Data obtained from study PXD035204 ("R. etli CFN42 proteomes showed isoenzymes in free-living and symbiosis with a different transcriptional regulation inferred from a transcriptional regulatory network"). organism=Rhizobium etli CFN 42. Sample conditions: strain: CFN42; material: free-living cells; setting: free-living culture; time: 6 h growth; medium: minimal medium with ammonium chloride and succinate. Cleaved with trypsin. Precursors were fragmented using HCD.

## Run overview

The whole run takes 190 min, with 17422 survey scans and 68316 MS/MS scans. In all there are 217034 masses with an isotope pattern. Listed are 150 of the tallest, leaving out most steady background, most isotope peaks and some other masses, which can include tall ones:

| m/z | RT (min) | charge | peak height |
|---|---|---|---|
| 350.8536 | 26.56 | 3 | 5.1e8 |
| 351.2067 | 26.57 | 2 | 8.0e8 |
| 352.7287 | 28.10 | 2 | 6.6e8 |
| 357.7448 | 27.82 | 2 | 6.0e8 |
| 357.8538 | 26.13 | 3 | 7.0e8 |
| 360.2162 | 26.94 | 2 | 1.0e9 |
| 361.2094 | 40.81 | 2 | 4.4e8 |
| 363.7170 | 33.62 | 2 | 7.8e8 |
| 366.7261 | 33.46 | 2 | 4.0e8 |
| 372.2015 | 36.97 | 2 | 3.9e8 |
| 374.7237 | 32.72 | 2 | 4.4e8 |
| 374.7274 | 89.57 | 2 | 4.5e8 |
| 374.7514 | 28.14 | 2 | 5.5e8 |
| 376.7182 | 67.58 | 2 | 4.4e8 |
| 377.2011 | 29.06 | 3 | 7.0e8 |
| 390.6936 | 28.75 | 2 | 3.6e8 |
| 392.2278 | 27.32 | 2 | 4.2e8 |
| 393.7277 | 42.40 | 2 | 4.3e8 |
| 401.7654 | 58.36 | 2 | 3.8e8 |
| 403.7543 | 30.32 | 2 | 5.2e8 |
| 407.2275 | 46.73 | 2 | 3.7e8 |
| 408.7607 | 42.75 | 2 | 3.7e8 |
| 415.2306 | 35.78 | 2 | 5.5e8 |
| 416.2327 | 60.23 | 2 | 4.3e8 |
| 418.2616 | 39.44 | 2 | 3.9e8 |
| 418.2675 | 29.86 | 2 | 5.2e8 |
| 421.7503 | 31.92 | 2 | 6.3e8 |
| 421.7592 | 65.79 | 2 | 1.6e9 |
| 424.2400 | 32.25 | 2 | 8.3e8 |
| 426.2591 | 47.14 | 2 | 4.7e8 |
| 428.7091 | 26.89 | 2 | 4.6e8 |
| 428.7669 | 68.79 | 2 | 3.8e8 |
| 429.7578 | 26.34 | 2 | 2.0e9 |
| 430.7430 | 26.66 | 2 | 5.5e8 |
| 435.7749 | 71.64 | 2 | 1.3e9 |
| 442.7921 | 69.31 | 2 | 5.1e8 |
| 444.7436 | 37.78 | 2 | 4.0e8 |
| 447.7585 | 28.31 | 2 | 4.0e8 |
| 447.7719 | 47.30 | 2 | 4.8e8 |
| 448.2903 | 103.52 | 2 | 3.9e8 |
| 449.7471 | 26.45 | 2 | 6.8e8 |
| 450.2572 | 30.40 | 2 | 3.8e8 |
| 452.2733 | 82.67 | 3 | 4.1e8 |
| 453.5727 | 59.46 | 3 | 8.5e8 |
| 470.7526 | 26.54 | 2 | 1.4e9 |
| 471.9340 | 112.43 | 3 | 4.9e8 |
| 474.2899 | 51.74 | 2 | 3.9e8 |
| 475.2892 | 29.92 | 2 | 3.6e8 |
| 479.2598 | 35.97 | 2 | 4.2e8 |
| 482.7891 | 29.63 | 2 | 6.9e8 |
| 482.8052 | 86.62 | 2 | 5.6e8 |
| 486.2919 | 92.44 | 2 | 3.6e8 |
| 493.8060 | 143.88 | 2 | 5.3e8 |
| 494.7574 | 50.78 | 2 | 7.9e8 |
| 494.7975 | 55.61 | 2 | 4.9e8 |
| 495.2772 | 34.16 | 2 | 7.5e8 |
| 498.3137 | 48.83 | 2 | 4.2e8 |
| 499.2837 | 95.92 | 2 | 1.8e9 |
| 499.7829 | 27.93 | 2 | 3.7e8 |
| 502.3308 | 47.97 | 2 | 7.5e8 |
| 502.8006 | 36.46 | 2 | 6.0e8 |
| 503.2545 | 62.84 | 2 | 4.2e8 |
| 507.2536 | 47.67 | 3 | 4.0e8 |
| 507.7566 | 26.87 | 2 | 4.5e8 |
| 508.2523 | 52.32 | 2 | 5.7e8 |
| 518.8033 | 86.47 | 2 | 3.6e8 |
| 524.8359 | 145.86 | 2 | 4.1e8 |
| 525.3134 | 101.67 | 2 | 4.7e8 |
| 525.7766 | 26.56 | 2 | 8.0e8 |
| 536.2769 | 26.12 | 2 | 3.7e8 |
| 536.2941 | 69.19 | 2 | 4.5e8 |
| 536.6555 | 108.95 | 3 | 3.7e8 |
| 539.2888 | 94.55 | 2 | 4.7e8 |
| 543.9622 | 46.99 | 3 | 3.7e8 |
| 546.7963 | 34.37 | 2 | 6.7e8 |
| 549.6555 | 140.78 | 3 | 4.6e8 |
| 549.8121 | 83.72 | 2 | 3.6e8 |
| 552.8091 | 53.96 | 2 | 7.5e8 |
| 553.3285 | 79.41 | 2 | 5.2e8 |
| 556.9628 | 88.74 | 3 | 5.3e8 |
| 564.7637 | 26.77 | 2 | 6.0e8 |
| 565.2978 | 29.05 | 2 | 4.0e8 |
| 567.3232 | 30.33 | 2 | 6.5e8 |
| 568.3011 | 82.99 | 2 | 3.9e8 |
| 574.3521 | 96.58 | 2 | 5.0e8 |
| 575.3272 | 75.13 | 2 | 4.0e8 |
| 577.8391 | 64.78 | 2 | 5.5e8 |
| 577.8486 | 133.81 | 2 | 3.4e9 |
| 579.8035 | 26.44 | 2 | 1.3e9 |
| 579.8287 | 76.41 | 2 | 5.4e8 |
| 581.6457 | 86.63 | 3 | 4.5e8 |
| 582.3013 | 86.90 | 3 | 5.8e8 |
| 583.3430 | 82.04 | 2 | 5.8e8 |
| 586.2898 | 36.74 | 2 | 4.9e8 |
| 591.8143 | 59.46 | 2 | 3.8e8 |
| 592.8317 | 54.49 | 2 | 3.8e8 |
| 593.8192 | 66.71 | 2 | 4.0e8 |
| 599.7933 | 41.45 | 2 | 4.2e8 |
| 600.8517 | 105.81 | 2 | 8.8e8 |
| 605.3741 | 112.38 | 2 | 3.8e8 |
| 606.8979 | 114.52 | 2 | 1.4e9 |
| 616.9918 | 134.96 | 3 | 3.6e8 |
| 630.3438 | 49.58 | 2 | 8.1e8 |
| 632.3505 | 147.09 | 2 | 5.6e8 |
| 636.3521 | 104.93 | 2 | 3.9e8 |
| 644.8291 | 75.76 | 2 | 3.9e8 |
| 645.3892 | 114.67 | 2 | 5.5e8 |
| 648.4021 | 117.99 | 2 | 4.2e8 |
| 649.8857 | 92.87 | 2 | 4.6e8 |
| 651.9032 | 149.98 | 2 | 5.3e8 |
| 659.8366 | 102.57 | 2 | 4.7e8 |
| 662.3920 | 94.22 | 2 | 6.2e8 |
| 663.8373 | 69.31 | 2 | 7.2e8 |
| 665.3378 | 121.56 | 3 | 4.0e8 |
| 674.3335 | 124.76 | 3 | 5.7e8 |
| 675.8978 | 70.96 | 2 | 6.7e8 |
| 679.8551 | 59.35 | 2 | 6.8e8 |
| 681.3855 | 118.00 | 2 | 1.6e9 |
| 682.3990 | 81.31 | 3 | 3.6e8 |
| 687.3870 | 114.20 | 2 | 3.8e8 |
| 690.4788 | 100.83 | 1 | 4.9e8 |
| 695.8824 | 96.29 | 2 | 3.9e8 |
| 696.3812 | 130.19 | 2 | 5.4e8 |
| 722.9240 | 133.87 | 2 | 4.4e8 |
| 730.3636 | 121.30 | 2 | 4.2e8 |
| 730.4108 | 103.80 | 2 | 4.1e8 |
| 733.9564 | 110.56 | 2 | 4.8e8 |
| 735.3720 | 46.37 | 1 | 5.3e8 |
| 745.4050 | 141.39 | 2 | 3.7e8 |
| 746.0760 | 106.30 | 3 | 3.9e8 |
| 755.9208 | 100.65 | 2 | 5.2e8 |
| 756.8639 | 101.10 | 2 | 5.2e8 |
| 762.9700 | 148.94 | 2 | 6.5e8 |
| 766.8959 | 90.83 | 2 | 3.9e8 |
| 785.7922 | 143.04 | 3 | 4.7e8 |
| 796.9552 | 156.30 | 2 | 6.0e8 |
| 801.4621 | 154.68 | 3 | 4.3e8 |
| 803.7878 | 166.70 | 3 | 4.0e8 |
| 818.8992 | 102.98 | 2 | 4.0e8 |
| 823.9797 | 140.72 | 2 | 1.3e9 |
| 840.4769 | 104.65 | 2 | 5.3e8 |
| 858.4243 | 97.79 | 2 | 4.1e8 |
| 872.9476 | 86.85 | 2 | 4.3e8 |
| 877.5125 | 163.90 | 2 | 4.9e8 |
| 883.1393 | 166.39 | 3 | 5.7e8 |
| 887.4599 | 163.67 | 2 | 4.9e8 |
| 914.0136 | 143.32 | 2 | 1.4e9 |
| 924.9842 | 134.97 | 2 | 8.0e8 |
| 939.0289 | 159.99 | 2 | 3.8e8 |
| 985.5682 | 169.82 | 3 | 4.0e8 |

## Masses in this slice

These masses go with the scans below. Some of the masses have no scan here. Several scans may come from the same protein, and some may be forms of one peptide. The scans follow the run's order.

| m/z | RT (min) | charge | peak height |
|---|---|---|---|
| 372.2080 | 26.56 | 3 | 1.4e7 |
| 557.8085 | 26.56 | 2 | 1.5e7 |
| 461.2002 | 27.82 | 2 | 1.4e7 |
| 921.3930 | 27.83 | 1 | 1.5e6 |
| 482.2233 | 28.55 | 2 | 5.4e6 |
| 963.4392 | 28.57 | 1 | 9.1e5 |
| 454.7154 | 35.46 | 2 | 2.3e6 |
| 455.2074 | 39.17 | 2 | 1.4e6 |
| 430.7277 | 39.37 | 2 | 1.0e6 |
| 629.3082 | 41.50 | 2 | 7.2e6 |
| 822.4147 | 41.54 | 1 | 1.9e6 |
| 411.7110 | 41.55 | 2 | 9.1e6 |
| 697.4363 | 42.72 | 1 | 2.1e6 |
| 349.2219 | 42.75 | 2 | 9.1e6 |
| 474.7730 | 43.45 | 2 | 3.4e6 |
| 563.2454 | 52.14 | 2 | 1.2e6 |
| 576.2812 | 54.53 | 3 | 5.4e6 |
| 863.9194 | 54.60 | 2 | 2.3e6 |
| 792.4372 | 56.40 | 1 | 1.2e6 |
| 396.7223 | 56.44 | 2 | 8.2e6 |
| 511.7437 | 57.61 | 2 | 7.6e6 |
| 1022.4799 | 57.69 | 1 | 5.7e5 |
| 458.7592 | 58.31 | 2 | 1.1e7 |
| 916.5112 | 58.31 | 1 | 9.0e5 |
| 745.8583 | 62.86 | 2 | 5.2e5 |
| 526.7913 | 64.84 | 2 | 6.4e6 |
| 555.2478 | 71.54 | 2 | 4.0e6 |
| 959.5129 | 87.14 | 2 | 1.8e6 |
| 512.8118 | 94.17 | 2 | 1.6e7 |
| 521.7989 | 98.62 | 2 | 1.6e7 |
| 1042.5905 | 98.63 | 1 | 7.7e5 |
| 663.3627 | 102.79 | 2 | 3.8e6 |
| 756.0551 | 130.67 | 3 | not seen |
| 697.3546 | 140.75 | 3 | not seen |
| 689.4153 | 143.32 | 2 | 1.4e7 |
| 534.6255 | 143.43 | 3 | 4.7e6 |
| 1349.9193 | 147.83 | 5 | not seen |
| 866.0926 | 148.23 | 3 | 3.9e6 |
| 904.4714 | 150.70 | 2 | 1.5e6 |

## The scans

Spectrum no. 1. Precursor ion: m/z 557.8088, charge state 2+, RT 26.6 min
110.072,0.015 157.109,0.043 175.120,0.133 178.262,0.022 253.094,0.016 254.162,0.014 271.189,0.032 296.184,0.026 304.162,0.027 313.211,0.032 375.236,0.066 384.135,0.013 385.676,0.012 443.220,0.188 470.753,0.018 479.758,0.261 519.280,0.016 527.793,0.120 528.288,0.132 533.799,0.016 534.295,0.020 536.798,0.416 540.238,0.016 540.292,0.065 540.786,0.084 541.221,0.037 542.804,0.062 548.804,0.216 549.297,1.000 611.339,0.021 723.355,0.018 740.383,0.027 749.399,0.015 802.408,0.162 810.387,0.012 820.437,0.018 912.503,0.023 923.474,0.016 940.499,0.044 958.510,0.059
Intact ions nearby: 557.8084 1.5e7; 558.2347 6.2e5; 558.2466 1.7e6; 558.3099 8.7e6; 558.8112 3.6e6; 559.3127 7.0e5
Peaks accounted for:
175.120  y1
375.236  y3
802.408  y7
958.510  y8
479.758  y8(2+)
313.211  b2
611.339  b5
740.383  b6
940.499  b8
470.753  b8(2+)
157.109  y1-H2O
296.184  b2-NH3
723.355  b6-NH3
810.387  b7-NH3
923.474  b8-NH3
912.503  a8
548.804  precursor-H2O(2+)
549.297  precursor-NH3(2+)
254.162  internal-RP
Proposed peptides:
1. RRPSNESIR: 99%
Source protein: Cell division protein (ftsK1, Q2KDV9)

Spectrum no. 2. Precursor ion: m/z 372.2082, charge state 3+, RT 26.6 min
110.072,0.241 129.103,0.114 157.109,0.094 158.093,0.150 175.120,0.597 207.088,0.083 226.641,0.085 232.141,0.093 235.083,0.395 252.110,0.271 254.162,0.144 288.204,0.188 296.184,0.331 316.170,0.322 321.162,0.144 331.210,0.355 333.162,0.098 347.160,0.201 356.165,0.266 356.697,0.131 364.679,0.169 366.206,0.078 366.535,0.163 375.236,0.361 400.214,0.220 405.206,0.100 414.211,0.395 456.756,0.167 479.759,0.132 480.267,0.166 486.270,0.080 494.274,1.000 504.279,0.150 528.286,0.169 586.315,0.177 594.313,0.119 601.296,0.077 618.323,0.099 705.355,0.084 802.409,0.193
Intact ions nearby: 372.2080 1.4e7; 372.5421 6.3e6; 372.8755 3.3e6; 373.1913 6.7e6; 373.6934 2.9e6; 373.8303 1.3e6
Same neutral mass as scan 1, at another charge and at about the same time. Shared peaks include that scan's y1, y3, y7 and y8(2+).
Peaks accounted for:
175.120  y1
288.204  y2
375.236  y3
504.279  y4
618.323  y5
705.355  y6
802.409  y7
479.759  y8(2+)
157.109  b2(2+)
414.211  b7(2+)
158.093  y1-NH3
486.270  y4-H2O
601.296  y5-NH3
296.184  b2-NH3
480.267  b4-NH3
594.313  b5-NH3
405.206  b7-H2O(2+)
366.206  precursor-H2O(3+)
366.535  precursor-NH3(3+)
254.162  internal-RP
Proposed peptides:
1. RRPSNESIR: 99%
Source protein: Cell division protein (ftsK1, Q2KDV9)

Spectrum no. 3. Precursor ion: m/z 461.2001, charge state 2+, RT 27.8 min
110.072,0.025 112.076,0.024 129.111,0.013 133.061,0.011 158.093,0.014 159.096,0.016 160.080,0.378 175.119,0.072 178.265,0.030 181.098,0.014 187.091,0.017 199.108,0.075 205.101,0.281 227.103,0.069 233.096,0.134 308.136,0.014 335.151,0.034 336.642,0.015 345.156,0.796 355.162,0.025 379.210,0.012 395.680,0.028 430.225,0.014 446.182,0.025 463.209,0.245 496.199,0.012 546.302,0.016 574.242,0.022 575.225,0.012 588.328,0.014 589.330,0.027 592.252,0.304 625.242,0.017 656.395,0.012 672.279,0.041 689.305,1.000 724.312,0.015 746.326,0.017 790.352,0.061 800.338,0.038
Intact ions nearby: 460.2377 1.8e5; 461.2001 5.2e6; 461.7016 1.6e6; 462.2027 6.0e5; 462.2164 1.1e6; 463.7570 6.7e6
Peaks accounted for:
175.119  y1
335.151  y2
463.209  y3
592.252  y4
689.305  y5
345.156  y5(2+)
790.352  y6
395.680  y6(2+)
233.096  b2
158.093  y1-NH3
446.182  y3-NH3
574.242  y4-H2O
575.225  y4-NH3
672.279  y5-NH3
336.642  y5-NH3(2+)
205.101  a2
181.098  internal-TP-H2O
199.108  internal-TP
227.103  internal-PE
355.162  internal-PEQ
Proposed peptides:
1. MTPEQC[+57.0215]R: 99%
Source protein: Cell division protein (ftsK1, Q2KDV9)

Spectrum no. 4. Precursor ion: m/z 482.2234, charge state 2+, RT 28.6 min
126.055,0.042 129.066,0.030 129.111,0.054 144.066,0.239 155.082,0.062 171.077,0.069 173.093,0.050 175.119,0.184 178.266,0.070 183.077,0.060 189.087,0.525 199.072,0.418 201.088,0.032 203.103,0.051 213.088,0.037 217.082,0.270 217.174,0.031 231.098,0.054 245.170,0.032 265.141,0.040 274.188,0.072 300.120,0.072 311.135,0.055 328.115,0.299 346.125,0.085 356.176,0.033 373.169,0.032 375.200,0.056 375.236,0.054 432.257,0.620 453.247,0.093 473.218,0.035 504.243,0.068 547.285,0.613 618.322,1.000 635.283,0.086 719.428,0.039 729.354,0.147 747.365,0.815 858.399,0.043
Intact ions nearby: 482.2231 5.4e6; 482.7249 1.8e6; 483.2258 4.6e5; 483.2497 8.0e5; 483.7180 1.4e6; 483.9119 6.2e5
Peaks accounted for:
175.119  y1
274.188  y2
375.236  y3
432.257  y4
547.285  y5
618.322  y6
747.365  y7
217.082  b2
346.125  b3
265.141  y5-H2O(2+)
729.354  y7-H2O
199.072  b2-H2O
328.115  b3-H2O
189.087  a2
473.218  precursor-H2O(2+)
173.093  internal-EA-CO
183.077  internal-EA-H2O
201.088  internal-EA
203.103  internal-TE-CO
213.088  internal-TE-H2O
231.098  internal-TE
Proposed peptides:
1. DTEADGTVR: 99%
Source protein: 4-hydroxyproline 2-epimerase (RHE_CH00452, Q2KD13)

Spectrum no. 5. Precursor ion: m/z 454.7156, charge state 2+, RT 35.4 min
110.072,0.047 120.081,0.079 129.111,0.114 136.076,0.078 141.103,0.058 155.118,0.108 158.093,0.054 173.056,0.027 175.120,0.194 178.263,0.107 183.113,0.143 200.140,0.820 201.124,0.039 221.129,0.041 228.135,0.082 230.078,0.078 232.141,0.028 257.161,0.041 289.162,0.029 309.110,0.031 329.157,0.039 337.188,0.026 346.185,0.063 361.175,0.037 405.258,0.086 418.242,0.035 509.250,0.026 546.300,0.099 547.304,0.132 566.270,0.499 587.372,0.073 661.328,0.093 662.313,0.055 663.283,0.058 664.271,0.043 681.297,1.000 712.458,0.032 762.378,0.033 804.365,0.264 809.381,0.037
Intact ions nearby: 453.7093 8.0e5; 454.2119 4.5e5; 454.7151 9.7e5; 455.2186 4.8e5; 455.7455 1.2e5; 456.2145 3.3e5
Peaks accounted for:
175.120  y1
232.141  y2
346.185  y3
509.250  y4
566.270  y5
681.297  y6
228.135  b2
158.093  y1-NH3
329.157  y3-NH3
663.283  y6-H2O
664.271  y6-NH3
200.140  a2
173.056  internal-DG
136.076  Imm-Y
Proposed peptides:
1. NIDGYNGR: 99%
Source protein: Cell division protein (ftsK1, Q2KDV9)

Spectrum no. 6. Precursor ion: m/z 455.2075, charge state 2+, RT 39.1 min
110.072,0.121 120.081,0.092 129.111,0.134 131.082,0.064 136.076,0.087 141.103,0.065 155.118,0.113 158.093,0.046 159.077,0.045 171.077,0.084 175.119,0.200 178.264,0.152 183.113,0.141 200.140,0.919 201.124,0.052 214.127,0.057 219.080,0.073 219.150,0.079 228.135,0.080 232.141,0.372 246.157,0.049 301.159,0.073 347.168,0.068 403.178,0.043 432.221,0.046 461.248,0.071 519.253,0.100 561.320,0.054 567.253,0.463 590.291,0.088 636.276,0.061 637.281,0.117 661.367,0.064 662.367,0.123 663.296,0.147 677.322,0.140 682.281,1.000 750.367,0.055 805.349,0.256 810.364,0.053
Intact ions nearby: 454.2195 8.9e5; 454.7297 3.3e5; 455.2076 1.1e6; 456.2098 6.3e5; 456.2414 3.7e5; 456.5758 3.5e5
Against scan 5, the neutral mass is about 0.98 Da heavier. The peaks in common include scan 5's b2, y1 and y2. Moved by the same mass: that scan's y3 to 347.168, y5 to 567.253, y6 to 682.281.
Peaks accounted for:
175.119  y1
232.141  y2
347.168  y3
567.253  y5
682.281  y6
228.135  b2
158.093  y1-NH3
200.140  a2
136.076  Imm-Y
Proposed peptides:
1. NIDGYN[+0.9840]GR: 99%
Source protein: Cell division protein (ftsK1, Q2KDV9)

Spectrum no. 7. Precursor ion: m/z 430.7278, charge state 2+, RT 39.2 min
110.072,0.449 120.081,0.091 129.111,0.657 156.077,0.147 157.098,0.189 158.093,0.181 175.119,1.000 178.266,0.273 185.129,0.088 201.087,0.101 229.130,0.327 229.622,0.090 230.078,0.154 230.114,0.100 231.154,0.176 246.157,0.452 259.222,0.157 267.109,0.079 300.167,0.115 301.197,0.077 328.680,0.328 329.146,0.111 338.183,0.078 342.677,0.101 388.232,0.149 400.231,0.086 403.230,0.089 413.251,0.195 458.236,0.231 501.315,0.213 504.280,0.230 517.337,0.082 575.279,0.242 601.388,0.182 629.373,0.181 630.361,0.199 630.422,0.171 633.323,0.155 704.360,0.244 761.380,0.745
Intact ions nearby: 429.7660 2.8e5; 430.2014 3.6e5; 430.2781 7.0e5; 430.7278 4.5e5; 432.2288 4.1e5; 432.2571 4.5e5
Peaks accounted for:
175.119  y1
403.230  y3
504.280  y4
633.323  y5
704.360  y6
761.380  y7
157.098  b2
158.093  y1-NH3
Proposed peptides:
1. VGAETLDR: 99%
Source protein: Transcriptional regulator protein, LacI family (RHE_PF00305, Q2JYZ1)

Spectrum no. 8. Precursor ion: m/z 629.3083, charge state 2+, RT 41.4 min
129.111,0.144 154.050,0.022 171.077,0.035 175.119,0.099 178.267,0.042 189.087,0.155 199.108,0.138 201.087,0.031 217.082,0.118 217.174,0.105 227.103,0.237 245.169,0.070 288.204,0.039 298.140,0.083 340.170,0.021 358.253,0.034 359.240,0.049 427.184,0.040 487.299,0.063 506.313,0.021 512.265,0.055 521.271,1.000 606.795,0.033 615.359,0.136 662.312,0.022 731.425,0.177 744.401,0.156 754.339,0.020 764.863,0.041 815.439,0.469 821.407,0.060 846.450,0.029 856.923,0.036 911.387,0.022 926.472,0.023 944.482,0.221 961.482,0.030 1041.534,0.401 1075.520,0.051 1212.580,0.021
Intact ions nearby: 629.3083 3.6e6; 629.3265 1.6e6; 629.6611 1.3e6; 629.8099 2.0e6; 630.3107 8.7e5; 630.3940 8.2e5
Peaks accounted for:
175.119  y1
288.204  y2
359.240  y3
487.299  y4
615.359  y5
744.401  y6
815.439  y7
944.482  y8
1041.534  y9
521.271  y9(2+)
217.082  b2
926.472  y8-H2O
512.265  y9-H2O(2+)
189.087  a2
199.108  internal-EP-CO
201.087  internal-EA
227.103  internal-EP
298.140  internal-PEA
427.184  internal-EPEA
Proposed peptides:
1. SEPEAEQQAIR: 99%
Source protein: Cell division protein (ftsK1, Q2KDV9)

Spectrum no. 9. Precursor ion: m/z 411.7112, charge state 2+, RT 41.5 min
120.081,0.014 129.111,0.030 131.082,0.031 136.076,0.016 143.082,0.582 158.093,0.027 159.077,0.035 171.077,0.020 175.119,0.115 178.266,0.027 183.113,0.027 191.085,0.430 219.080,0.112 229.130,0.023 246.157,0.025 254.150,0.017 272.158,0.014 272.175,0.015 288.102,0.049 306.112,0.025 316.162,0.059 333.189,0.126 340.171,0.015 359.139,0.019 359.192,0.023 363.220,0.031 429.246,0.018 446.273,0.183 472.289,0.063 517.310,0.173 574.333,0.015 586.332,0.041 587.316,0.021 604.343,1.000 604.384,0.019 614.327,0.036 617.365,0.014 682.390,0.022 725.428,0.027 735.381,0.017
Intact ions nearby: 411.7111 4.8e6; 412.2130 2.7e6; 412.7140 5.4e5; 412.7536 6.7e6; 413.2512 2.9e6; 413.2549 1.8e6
Peaks accounted for:
175.119  y1
246.157  y2
333.189  y3
446.273  y4
517.310  y5
604.343  y6
735.381  y7
219.080  b2
306.112  b3
158.093  y1-NH3
229.130  y2-NH3
316.162  y3-NH3
429.246  y4-NH3
586.332  y6-H2O
587.316  y6-NH3
359.192  y7-H2O(2+)
288.102  b3-H2O
359.139  b4-H2O
191.085  a2
131.082  internal-SA-CO
159.077  internal-SA
Proposed peptides:
1. SMSALSAR: 99%
Source protein: Cell division protein (ftsK1, Q2KDV9)

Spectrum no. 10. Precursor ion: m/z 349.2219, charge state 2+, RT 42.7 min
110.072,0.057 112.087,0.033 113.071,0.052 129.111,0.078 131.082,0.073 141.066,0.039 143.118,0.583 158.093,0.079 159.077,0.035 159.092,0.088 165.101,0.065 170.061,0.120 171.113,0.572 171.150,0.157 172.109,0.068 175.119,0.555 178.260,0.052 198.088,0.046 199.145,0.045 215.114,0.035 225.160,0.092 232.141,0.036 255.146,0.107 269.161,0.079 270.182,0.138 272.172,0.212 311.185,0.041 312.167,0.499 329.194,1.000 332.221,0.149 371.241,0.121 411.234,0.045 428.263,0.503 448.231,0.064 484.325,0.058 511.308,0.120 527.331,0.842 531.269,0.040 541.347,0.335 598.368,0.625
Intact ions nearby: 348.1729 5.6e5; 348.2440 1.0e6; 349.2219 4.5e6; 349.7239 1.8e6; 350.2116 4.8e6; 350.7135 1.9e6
Peaks accounted for:
175.119  y1
232.141  y2
329.194  y3
428.263  y4
527.331  y5
598.368  y6
171.113  b2
270.182  b3
158.093  y1-NH3
215.114  y2-NH3
311.185  y3-H2O
312.167  y3-NH3
411.234  y4-NH3
143.118  a2
171.150  internal-VV-CO
199.145  internal-VV
112.087  Imm-R-NH3
Proposed peptides:
1. VAVVPGR: 99%
Source protein: Cell division protein (ftsK1, Q2KDV9)

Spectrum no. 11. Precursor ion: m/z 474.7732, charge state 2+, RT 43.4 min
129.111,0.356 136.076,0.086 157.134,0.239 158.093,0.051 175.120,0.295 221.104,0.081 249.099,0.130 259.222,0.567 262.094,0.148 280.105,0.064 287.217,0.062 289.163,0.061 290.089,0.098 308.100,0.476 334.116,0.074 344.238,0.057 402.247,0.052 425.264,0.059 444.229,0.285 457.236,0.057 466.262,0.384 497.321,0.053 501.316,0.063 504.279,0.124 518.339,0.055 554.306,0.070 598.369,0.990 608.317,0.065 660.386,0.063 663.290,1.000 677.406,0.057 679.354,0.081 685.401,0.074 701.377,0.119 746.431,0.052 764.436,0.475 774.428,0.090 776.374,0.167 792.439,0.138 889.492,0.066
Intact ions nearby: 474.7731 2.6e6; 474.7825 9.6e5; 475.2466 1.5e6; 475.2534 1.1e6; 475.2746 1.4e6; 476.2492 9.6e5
Peaks accounted for:
175.120  y1
289.163  y2
679.354  y6
792.439  y7
497.321  b5
660.386  b6
774.428  b7
158.093  y1-NH3
746.431  a7
466.262  precursor-NH3(2+)
136.076  Imm-Y
Proposed peptides:
1. RLGIGYNR: 99%
Source protein: Cell division protein (ftsK1, Q2KDV9)

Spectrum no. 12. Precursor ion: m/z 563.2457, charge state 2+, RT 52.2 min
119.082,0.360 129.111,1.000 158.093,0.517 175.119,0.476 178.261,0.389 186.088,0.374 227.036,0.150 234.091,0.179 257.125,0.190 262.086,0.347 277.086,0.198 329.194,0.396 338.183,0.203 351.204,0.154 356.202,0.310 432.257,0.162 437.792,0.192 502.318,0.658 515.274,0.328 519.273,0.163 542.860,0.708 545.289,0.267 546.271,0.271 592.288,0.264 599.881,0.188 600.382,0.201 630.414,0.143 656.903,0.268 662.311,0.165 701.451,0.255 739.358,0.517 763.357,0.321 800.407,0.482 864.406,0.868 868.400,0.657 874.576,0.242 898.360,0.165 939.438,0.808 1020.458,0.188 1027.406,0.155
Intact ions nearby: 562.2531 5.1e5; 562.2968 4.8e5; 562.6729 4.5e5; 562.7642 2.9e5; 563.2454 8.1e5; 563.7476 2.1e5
Peaks accounted for:
175.119  y1
329.194  y3
515.274  y4
662.311  y5
763.357  y6
864.406  y7
262.086  b2
158.093  y1-NH3
800.407  y7-CH4SO
234.091  a2
Proposed peptides:
1. TC[+57.0215]TTM[+15.9949]WPGR: 99%
Source protein: 4-hydroxyproline 2-epimerase (RHE_CH00452, Q2KD13)

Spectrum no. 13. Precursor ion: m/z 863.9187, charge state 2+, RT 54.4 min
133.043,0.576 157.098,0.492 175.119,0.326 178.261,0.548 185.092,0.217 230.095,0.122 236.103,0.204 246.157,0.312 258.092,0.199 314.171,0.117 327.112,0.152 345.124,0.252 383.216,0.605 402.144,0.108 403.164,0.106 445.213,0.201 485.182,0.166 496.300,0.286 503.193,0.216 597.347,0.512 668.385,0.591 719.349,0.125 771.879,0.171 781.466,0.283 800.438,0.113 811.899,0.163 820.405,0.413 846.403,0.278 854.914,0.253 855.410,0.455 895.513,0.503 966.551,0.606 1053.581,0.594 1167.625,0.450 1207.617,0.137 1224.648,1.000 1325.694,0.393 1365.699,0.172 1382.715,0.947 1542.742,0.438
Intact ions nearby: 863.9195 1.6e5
Peaks accounted for:
175.119  y1
246.157  y2
383.216  y3
496.300  y4
597.347  y5
668.385  y6
781.466  y7
895.513  y8
966.551  y9
1053.581  y10
1167.625  y11
1224.648  y12
1325.694  y13
1382.715  y14
1542.742  y15
771.879  y15(2+)
820.405  y16(2+)
185.092  b2
345.124  b3
402.144  b4
503.193  b5
1207.617  y12-NH3
1365.699  y14-NH3
327.112  b3-H2O
485.182  b5-H2O
157.098  a2
854.914  precursor-H2O(2+)
855.410  precursor-NH3(2+)
230.095  internal-PC[+57.0215]-CO
258.092  internal-PC[+57.0215]
133.043  Imm-C(cam)
Proposed peptides:
1. SPC[+57.0215]GTGNSANLATLHAR: 99%
Source protein: 4-hydroxyproline 2-epimerase (RHE_CH00452, Q2KD13)

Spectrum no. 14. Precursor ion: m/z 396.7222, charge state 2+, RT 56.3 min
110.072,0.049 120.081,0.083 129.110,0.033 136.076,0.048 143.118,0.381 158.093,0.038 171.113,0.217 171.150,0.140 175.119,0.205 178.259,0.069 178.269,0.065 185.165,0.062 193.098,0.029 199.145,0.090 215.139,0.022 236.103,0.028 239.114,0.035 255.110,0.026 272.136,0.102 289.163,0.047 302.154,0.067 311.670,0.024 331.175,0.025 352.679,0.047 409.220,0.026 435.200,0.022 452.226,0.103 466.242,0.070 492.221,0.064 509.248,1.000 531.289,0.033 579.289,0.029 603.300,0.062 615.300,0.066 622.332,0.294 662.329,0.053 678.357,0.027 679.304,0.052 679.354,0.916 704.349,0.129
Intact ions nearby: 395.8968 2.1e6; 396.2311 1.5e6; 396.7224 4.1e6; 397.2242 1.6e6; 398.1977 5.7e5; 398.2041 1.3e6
Against scan 11, this peptide measures about 156.10 Da lighter. Recurring here: that scan's y1, y2 and y6.
Peaks accounted for:
175.119  y1
289.163  y2
452.226  y3
509.248  y4
622.332  y5
311.670  y5(2+)
679.354  y6
171.113  b2
158.093  y1-NH3
272.136  y2-NH3
435.200  y3-NH3
492.221  y4-NH3
662.329  y6-NH3
143.118  a2
136.076  Imm-Y
Proposed peptides:
1. LGIGYNR: 99%
Source protein: Cell division protein (ftsK1, Q2KDV9)

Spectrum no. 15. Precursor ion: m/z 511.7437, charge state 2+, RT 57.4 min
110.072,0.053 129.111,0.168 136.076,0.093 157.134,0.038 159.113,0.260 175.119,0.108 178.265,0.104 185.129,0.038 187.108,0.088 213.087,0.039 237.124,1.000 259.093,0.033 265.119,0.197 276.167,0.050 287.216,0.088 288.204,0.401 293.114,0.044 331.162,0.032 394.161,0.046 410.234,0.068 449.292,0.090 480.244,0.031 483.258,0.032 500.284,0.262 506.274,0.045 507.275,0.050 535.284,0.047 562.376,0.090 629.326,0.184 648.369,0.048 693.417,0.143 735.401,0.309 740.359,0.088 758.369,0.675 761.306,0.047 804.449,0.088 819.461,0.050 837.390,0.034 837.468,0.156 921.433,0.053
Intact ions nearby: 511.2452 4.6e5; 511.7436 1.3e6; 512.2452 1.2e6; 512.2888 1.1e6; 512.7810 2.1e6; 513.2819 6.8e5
Peaks accounted for:
175.119  y1
288.204  y2
500.284  y4
629.326  y5
758.369  y6
921.433  y7
265.119  b2
394.161  b3
483.258  y4-NH3
740.359  y6-H2O
237.124  a2
213.087  internal-PD
259.093  internal-EE
293.114  internal-YE
136.076  Imm-Y
Proposed peptides:
1. TYEEPDLR: 99%
Source protein: Hypothetical conserved protein (RHE_PB00014, Q2K1U0)

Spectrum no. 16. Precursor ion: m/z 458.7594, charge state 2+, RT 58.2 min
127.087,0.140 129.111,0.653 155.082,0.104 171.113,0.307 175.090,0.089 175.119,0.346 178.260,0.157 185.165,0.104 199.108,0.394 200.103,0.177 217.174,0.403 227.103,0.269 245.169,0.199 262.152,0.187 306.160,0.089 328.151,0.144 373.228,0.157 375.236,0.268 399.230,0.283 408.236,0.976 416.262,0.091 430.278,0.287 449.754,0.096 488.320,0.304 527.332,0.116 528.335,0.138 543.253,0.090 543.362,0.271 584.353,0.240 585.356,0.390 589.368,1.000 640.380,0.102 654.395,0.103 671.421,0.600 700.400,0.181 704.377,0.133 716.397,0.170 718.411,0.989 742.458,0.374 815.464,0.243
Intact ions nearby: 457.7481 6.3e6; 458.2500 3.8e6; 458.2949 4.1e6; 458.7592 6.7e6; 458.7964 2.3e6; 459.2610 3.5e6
Peaks accounted for:
175.119  y1
262.152  y2
375.236  y3
488.320  y4
589.368  y5
718.411  y6
815.464  y7
408.236  y7(2+)
199.108  b2
328.151  b3
700.400  y6-H2O
399.230  y7-H2O(2+)
171.113  a2
449.754  precursor-H2O(2+)
227.103  internal-PE
Proposed peptides:
1. TPETLISR: 99%
Source protein: Cell division protein (ftsK1, Q2KDV9)
Likely also present: GAAMGPAALR (2+, m/z 457.75): b3 200.103, y4 430.278, y5 527.332, y6 584.353

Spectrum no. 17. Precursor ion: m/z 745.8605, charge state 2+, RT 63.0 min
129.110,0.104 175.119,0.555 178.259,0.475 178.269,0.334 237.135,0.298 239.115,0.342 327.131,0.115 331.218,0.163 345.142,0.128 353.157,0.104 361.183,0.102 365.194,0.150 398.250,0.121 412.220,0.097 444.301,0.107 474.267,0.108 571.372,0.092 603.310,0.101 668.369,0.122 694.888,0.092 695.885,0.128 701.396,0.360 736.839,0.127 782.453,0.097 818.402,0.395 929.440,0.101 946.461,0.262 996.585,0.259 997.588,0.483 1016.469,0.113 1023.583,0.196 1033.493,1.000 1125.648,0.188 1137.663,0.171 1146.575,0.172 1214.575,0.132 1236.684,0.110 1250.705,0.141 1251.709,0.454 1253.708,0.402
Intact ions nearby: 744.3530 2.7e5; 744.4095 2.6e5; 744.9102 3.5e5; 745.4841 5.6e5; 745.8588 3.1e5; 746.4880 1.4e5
Peaks accounted for:
175.119  y1
361.183  y3
474.267  y4
603.310  y5
818.402  y7
946.461  y8
1033.493  y9
1146.575  y10
345.142  b4
929.440  y8-NH3
1016.469  y9-NH3
327.131  b4-H2O
Proposed peptides:
1. AADSLSQSQELADR: 99%
Source protein: Transcriptional regulator protein (RHE_CH01345, Q2KAI7)

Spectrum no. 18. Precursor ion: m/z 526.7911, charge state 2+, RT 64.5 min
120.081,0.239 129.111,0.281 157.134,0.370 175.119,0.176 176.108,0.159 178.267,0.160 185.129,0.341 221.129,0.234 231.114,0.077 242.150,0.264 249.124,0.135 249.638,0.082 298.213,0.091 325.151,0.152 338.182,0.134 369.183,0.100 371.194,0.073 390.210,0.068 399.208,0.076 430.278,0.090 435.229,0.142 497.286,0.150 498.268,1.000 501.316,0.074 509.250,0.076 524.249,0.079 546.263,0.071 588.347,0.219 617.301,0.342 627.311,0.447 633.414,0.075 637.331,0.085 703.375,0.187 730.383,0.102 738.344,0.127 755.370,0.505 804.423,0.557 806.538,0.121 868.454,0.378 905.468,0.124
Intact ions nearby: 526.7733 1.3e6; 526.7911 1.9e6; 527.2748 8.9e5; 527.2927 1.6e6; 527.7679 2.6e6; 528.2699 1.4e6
Peaks accounted for:
175.119  y1
498.268  y4
249.638  y4(2+)
627.311  y5
755.370  y6
868.454  y7
185.129  b2
298.213  b3
738.344  y6-NH3
369.183  y6-H2O(2+)
157.134  a2
242.150  internal-LQ
371.194  internal-LQE
Proposed peptides:
1. ALLQEPPER: 99%
Source protein: Cell division protein (ftsK1, Q2KDV9)

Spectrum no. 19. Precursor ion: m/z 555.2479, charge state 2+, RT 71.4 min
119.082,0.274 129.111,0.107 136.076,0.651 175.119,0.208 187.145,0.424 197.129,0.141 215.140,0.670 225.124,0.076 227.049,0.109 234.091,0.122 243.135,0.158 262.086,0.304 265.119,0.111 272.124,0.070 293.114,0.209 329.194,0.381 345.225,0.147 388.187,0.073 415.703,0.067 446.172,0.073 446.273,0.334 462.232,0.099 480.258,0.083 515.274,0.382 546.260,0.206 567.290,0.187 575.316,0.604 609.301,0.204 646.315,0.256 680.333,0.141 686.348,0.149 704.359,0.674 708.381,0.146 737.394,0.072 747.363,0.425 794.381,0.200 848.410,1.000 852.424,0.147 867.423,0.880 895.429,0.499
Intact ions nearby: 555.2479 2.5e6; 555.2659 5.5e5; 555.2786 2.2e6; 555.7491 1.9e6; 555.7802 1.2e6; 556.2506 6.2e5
Against scan 12, the neutral mass is about 16.00 Da lighter. Recurring here: scan 12's b2, y1, y3 and y4. Shifted by that mass: that scan's y5 to 646.315, y6 to 747.363, y7 to 848.410.
Peaks accounted for:
175.119  y1
329.194  y3
515.274  y4
646.315  y5
747.363  y6
848.410  y7
262.086  b2
415.703  y7-H2O(2+)
446.172  b4-H2O
234.091  a2
Proposed peptides:
1. TC[+57.0215]TTMWPGR: 99%
Source protein: 4-hydroxyproline 2-epimerase (RHE_CH00452, Q2KD13)
Likely also present: ELYEETGIR (2+, m/z 555.28): b2 243.135, y3 345.225, y4 446.273, y5 575.316, y6 704.359, y7 867.423

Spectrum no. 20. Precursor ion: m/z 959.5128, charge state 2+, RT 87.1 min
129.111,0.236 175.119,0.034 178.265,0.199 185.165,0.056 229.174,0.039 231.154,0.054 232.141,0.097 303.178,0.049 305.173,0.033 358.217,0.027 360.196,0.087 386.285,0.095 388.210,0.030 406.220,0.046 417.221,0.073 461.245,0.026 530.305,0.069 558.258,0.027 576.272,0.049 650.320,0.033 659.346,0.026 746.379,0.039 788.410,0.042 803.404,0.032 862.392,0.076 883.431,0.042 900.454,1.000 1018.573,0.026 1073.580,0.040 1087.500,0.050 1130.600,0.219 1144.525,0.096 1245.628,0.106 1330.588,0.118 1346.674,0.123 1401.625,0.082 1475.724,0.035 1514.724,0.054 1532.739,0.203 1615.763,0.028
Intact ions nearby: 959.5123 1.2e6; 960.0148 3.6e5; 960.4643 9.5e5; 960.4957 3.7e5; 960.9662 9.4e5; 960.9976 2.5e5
Peaks accounted for: none made
Proposed peptides: no confident match

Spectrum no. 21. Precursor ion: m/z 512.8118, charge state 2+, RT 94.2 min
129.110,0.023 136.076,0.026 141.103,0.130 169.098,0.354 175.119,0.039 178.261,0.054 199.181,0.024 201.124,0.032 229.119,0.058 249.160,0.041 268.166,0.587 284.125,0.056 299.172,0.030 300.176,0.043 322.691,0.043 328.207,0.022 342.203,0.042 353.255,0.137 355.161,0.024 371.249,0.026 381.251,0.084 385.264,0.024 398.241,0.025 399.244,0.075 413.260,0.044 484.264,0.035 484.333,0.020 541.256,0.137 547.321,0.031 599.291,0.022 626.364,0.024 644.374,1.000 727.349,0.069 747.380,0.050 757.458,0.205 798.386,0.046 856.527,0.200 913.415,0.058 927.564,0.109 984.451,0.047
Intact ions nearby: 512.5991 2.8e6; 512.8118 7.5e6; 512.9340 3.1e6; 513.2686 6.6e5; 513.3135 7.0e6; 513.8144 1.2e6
Peaks accounted for:
175.119  y1
547.321  y5
644.374  y6
322.691  y6(2+)
757.458  y7
856.527  y8
927.564  y9
169.098  b2
268.166  b3
381.251  b4
626.364  y6-H2O
141.103  a2
353.255  a4
Proposed peptides:
1. PAVIPTITGR: 99%
Source protein: 4-hydroxyproline 2-epimerase (RHE_CH00452, Q2KD13)

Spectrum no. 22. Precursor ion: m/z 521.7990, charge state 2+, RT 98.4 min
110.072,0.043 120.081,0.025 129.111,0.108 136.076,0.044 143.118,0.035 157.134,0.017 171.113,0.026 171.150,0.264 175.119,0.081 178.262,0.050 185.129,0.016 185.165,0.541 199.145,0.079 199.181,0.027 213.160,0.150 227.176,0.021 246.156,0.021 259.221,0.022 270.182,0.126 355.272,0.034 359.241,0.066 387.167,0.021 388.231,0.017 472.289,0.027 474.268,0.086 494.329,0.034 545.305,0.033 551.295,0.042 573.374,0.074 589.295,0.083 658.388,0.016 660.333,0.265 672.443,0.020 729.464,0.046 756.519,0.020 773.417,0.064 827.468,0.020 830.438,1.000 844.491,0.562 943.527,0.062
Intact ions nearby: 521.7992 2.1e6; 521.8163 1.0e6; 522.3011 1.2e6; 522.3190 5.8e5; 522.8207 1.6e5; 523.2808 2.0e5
Peaks accounted for:
175.119  y1
246.156  y2
359.241  y3
474.268  y4
589.295  y5
660.333  y6
773.417  y7
830.438  y8
943.527  y9
213.160  b2
270.182  b3
185.165  a2
143.118  internal-IG-CO
157.134  internal-LA-CO
171.113  internal-IG
185.129  internal-LA
Proposed peptides:
1. VIGLADDIAR: 99%
Source protein: Cell division protein (ftsK1, Q2KDV9)

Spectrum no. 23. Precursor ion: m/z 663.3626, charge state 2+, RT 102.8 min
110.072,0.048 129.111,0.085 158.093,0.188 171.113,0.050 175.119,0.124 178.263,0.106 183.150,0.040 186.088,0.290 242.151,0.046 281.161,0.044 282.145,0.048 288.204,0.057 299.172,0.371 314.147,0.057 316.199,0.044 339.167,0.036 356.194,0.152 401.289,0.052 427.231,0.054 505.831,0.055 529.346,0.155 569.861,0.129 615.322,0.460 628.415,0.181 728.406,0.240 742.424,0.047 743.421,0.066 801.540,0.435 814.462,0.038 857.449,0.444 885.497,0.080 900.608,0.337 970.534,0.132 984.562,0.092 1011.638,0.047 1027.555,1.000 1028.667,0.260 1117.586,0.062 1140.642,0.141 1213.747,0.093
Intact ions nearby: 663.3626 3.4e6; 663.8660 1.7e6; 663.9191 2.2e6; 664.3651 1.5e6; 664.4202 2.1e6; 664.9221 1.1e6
Peaks accounted for:
175.119  y1
615.322  y5
728.406  y6
857.449  y7
970.534  y8
1027.555  y9
1140.642  y10
186.088  b2
299.172  b3
356.194  b4
281.161  b3-H2O
282.145  b3-NH3
339.167  b4-NH3
158.093  a2
171.113  internal-IG
242.151  internal-AIG
Proposed peptides:
1. NAIGIELPNQTR: 99%
Source protein: a variant or close relative of Cell division protein (ftsK1, Q2KDV9)

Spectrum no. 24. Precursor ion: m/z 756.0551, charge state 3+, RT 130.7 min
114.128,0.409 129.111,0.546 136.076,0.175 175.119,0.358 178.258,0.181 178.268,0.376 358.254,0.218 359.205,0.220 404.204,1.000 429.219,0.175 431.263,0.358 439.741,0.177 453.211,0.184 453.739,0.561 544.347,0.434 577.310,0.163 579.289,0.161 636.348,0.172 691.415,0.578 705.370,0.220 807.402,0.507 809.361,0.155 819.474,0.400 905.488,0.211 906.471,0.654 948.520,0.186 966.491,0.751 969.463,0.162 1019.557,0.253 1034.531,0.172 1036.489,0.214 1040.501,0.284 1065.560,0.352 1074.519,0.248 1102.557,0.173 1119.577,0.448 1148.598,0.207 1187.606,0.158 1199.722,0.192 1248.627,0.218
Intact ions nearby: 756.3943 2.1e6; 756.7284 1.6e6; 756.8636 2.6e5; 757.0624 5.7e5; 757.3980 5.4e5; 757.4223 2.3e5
Peaks accounted for:
175.119  y1
359.205  y3
577.310  y5
705.370  y6
905.488  y8
1034.531  y9
636.348  b6
807.402  y15-NH3(2+)
Proposed peptides:
1. HQIVASPN[+0.9840]GVDLETVQFASPR: 85%
Source protein: Transcriptional regulator protein (RHE_CH01345, Q2KAI7)

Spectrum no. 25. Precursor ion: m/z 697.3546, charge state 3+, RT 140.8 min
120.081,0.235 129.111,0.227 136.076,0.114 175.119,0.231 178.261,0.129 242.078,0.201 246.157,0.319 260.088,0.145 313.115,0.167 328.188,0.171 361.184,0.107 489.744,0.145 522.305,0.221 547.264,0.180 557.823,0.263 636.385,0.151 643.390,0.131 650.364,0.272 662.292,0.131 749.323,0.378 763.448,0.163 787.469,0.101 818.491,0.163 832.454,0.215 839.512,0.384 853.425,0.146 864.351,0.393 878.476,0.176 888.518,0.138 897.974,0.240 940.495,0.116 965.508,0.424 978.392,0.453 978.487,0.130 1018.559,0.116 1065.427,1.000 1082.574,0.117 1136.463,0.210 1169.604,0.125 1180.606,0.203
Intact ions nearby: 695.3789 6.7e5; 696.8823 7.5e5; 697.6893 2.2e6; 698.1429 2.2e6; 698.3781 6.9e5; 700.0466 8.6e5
Peaks accounted for:
175.119  y1
522.305  y4
650.364  y5
763.448  y6
878.476  y7
965.508  y8
1169.604  y10
978.487  b9
489.744  b9(2+)
120.081  Imm-F
136.076  Imm-Y
Proposed peptides:
1. LAHHLGYEGFSDLQSIFR: 90%
Source protein: Transcriptional regulator protein (RHE_CH01345, Q2KAI7)

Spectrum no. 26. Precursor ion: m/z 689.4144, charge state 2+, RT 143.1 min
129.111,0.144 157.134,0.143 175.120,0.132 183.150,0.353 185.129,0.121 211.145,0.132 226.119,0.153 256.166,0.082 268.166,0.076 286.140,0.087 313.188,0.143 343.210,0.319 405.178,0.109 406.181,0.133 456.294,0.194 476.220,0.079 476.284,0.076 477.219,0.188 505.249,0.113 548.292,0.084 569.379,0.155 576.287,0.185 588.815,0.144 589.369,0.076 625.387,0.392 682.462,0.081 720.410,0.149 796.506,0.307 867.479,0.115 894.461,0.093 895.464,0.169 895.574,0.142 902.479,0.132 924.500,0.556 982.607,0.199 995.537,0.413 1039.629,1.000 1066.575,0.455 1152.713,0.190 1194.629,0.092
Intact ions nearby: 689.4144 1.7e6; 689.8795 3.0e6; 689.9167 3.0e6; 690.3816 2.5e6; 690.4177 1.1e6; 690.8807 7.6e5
Peaks accounted for:
175.120  y1
343.210  y3
456.294  y4
569.379  y5
682.462  y6
796.506  y7
895.574  y8
982.607  y9
1039.629  y10
1152.713  y11
625.387  y12(2+)
226.119  b3
183.150  internal-PI-CO
211.145  internal-PI
268.166  internal-PIG
Proposed peptides:
1. GAPIGSVNLLLPAR: 99%
Source protein: 4-hydroxyproline 2-epimerase (RHE_CH00452, Q2KD13)
Likely also present: ALQAAGFMITSIR (2+, m/z 689.88): b2 185.129, b3 313.188, y4 476.284, y5 589.369, y6 720.410, y7 867.479, y8 924.500, y9 995.537, y10 1066.575, y11 1194.629

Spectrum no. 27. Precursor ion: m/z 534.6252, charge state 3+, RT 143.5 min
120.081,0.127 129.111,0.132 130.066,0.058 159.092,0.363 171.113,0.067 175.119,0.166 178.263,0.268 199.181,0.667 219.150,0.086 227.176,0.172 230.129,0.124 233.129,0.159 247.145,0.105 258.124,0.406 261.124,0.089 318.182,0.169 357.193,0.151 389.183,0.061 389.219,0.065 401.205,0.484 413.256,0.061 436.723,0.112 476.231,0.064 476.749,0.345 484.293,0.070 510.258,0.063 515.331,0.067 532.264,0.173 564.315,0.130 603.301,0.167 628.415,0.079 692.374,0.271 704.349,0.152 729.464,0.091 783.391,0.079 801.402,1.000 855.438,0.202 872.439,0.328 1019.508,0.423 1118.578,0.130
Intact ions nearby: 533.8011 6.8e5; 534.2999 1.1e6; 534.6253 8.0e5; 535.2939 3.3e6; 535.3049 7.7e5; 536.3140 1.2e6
Peaks accounted for:
175.119  y1
532.264  y4
603.301  y5
704.349  y6
801.402  y7
401.205  y7(2+)
872.439  y8
436.723  y8(2+)
1019.508  y9
510.258  y9(2+)
1118.578  y10
227.176  b2
413.256  b3
484.293  b4
258.124  y4-NH3(2+)
783.391  y7-H2O
199.181  a2
171.113  internal-AV
219.150  internal-VF-CO
247.145  internal-VF
318.182  internal-AVF
357.193  internal-WAV
389.219  internal-AVFA
120.081  Imm-F
159.092  Imm-W
Proposed peptides:
1. LIWAVFAPTAGYHR: 99%
Source protein: Hypothetical conserved protein (RHE_PB00014, Q2K1U0)

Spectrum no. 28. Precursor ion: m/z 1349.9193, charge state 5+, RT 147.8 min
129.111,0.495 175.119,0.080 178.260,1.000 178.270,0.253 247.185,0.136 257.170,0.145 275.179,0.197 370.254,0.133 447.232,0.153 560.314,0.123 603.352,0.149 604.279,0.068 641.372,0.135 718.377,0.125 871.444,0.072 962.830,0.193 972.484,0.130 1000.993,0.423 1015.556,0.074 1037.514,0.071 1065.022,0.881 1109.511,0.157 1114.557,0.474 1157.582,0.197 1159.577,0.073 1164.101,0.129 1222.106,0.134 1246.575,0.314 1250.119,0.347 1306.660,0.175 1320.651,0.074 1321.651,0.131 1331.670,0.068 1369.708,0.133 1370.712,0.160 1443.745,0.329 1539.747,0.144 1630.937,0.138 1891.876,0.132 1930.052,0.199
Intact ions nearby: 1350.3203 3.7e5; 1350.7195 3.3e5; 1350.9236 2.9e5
Peaks accounted for: none made
Proposed peptides: no confident match

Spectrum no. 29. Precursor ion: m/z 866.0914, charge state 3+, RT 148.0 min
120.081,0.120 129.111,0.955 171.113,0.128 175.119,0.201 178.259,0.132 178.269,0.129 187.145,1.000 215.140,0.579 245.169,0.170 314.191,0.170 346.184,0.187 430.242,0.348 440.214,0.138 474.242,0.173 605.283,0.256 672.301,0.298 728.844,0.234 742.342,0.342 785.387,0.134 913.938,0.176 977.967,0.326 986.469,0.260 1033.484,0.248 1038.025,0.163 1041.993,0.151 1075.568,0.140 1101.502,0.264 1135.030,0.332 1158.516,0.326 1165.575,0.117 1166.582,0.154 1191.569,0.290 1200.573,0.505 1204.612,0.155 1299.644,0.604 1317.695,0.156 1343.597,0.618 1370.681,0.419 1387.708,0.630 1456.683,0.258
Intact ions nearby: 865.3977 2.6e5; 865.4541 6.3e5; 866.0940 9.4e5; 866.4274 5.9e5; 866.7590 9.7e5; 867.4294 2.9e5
Peaks accounted for:
175.119  y1
346.184  y4
474.242  y5
605.283  y6
742.342  y7
986.469  y9
1101.502  y10
1158.516  y11
1343.597  y13
672.301  y13(2+)
1456.683  y14
728.844  y14(2+)
785.387  y15(2+)
913.938  y17(2+)
977.967  y19(2+)
1041.993  y20(2+)
1135.030  y22(2+)
1191.569  y23(2+)
215.140  b2
1033.484  y20-NH3(2+)
187.145  a2
171.113  internal-LG
Proposed peptides:
1. TILGEQGAEQLLGQGDMLHMQGGGR: 99%
Source protein: Cell division protein (ftsK1, Q2KDV9)

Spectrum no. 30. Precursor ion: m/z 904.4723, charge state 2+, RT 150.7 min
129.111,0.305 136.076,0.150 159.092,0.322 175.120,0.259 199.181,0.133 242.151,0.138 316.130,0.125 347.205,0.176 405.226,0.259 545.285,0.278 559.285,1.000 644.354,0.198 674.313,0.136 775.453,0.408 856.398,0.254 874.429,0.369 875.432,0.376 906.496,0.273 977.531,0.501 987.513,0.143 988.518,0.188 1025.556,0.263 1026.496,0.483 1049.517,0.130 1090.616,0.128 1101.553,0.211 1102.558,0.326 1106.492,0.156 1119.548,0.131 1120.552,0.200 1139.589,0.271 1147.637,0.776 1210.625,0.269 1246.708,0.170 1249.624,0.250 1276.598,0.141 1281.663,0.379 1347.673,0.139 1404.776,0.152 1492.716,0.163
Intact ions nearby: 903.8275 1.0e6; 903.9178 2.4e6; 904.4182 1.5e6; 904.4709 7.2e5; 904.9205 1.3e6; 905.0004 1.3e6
Peaks accounted for:
175.120  y1
1026.496  y9
1139.589  y10
1210.625  y11
1281.663  y12
242.151  b2
136.076  Imm-Y
Proposed peptides:
1. IQEGVAALGGYAEVFQR: 90%
Source protein: Propionyl-CoA carboxylase beta chain (pccB, Q2K824)

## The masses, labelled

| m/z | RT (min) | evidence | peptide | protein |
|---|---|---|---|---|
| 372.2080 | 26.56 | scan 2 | RRPSNESIR | ftsK1 |
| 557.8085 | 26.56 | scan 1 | RRPSNESIR | ftsK1 |
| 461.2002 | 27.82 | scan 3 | MTPEQC[+57.0215]R | ftsK1 |
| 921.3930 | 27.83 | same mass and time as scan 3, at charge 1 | MTPEQC[+57.0215]R | ftsK1 |
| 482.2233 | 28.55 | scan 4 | DTEADGTVR | RHE_CH00452 |
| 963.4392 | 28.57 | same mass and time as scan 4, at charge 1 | DTEADGTVR | RHE_CH00452 |
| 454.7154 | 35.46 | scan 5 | NIDGYNGR | ftsK1 |
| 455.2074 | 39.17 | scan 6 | NIDGYN[+0.9840]GR | ftsK1 |
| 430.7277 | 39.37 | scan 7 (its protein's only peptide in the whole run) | VGAETLDR | Transcriptional regulator protein, LacI family (Q2JYZ1) (rests on one peptide) |
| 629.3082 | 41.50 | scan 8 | SEPEAEQQAIR | ftsK1 |
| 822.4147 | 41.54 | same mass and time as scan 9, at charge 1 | SMSALSAR | ftsK1 |
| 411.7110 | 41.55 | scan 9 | SMSALSAR | ftsK1 |
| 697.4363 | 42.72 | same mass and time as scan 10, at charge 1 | VAVVPGR | ftsK1 |
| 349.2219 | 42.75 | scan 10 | VAVVPGR | ftsK1 |
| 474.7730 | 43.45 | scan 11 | RLGIGYNR | ftsK1 |
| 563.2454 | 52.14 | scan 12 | TC[+57.0215]TTM[+15.9949]WPGR | RHE_CH00452 |
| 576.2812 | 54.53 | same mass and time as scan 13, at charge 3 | SPC[+57.0215]GTGNSANLATLHAR | RHE_CH00452 |
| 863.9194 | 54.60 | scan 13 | SPC[+57.0215]GTGNSANLATLHAR | RHE_CH00452 |
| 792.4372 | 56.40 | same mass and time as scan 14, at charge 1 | LGIGYNR | ftsK1 |
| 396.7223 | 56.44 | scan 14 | LGIGYNR | ftsK1 |
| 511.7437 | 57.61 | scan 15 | TYEEPDLR | Hypothetical conserved protein (Q2K1U0) |
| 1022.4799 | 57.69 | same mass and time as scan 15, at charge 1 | TYEEPDLR | Hypothetical conserved protein (Q2K1U0) |
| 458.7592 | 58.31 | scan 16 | TPETLISR | ftsK1 |
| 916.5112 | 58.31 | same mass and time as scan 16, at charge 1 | TPETLISR | ftsK1 |
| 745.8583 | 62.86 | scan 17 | AADSLSQSQELADR | Transcriptional regulator protein (Q2KAI7) |
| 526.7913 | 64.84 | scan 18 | ALLQEPPER | ftsK1 |
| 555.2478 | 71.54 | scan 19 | TC[+57.0215]TTMWPGR | RHE_CH00452 |
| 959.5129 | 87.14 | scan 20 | no label | - |
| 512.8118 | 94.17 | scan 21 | PAVIPTITGR | RHE_CH00452 |
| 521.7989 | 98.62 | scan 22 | VIGLADDIAR | ftsK1 |
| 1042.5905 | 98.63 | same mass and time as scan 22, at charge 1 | VIGLADDIAR | ftsK1 |
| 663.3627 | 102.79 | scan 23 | NAIGIELPNQTR | a variant or close relative of ftsK1 |
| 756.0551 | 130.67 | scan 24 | HQIVASPN[+0.9840]GVDLETVQFASPR | Transcriptional regulator protein (Q2KAI7) |
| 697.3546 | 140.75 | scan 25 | LAHHLGYEGFSDLQSIFR | Transcriptional regulator protein (Q2KAI7) |
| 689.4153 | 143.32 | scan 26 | GAPIGSVNLLLPAR | RHE_CH00452 |
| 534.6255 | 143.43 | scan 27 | LIWAVFAPTAGYHR | Hypothetical conserved protein (Q2K1U0) |
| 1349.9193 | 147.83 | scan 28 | no label | - |
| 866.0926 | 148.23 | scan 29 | TILGEQGAEQLLGQGDMLHMQGGGR | ftsK1 |
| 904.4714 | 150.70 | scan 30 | IQEGVAALGGYAEVFQR | pccB |

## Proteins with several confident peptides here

- Scans 1, 2, 3, 5, 6, 8, 9, 10, 11, 14, 16, 18, 22, 23 and 29: 13 peptides of Cell division protein (ftsK1, Q2KDV9) or of its close relatives.
- Scans 4, 12, 13, 19, 21 and 26: 5 peptides of 4-hydroxyproline 2-epimerase (RHE_CH00452, Q2KD13). These scans cover residues 60-73, 232-249, 253-269 and 302-311 of its 345 residues.
- Scans 15 and 27: 2 peptides of Hypothetical conserved protein (RHE_PB00014, Q2K1U0). These scans cover residues 31-38 and 99-112 of its 173 residues.
- Scans 17, 24 and 25: 3 peptides of Transcriptional regulator protein (RHE_CH01345, Q2KAI7). These scans cover residues 41-58, 150-170 and 182-195 of its 263 residues.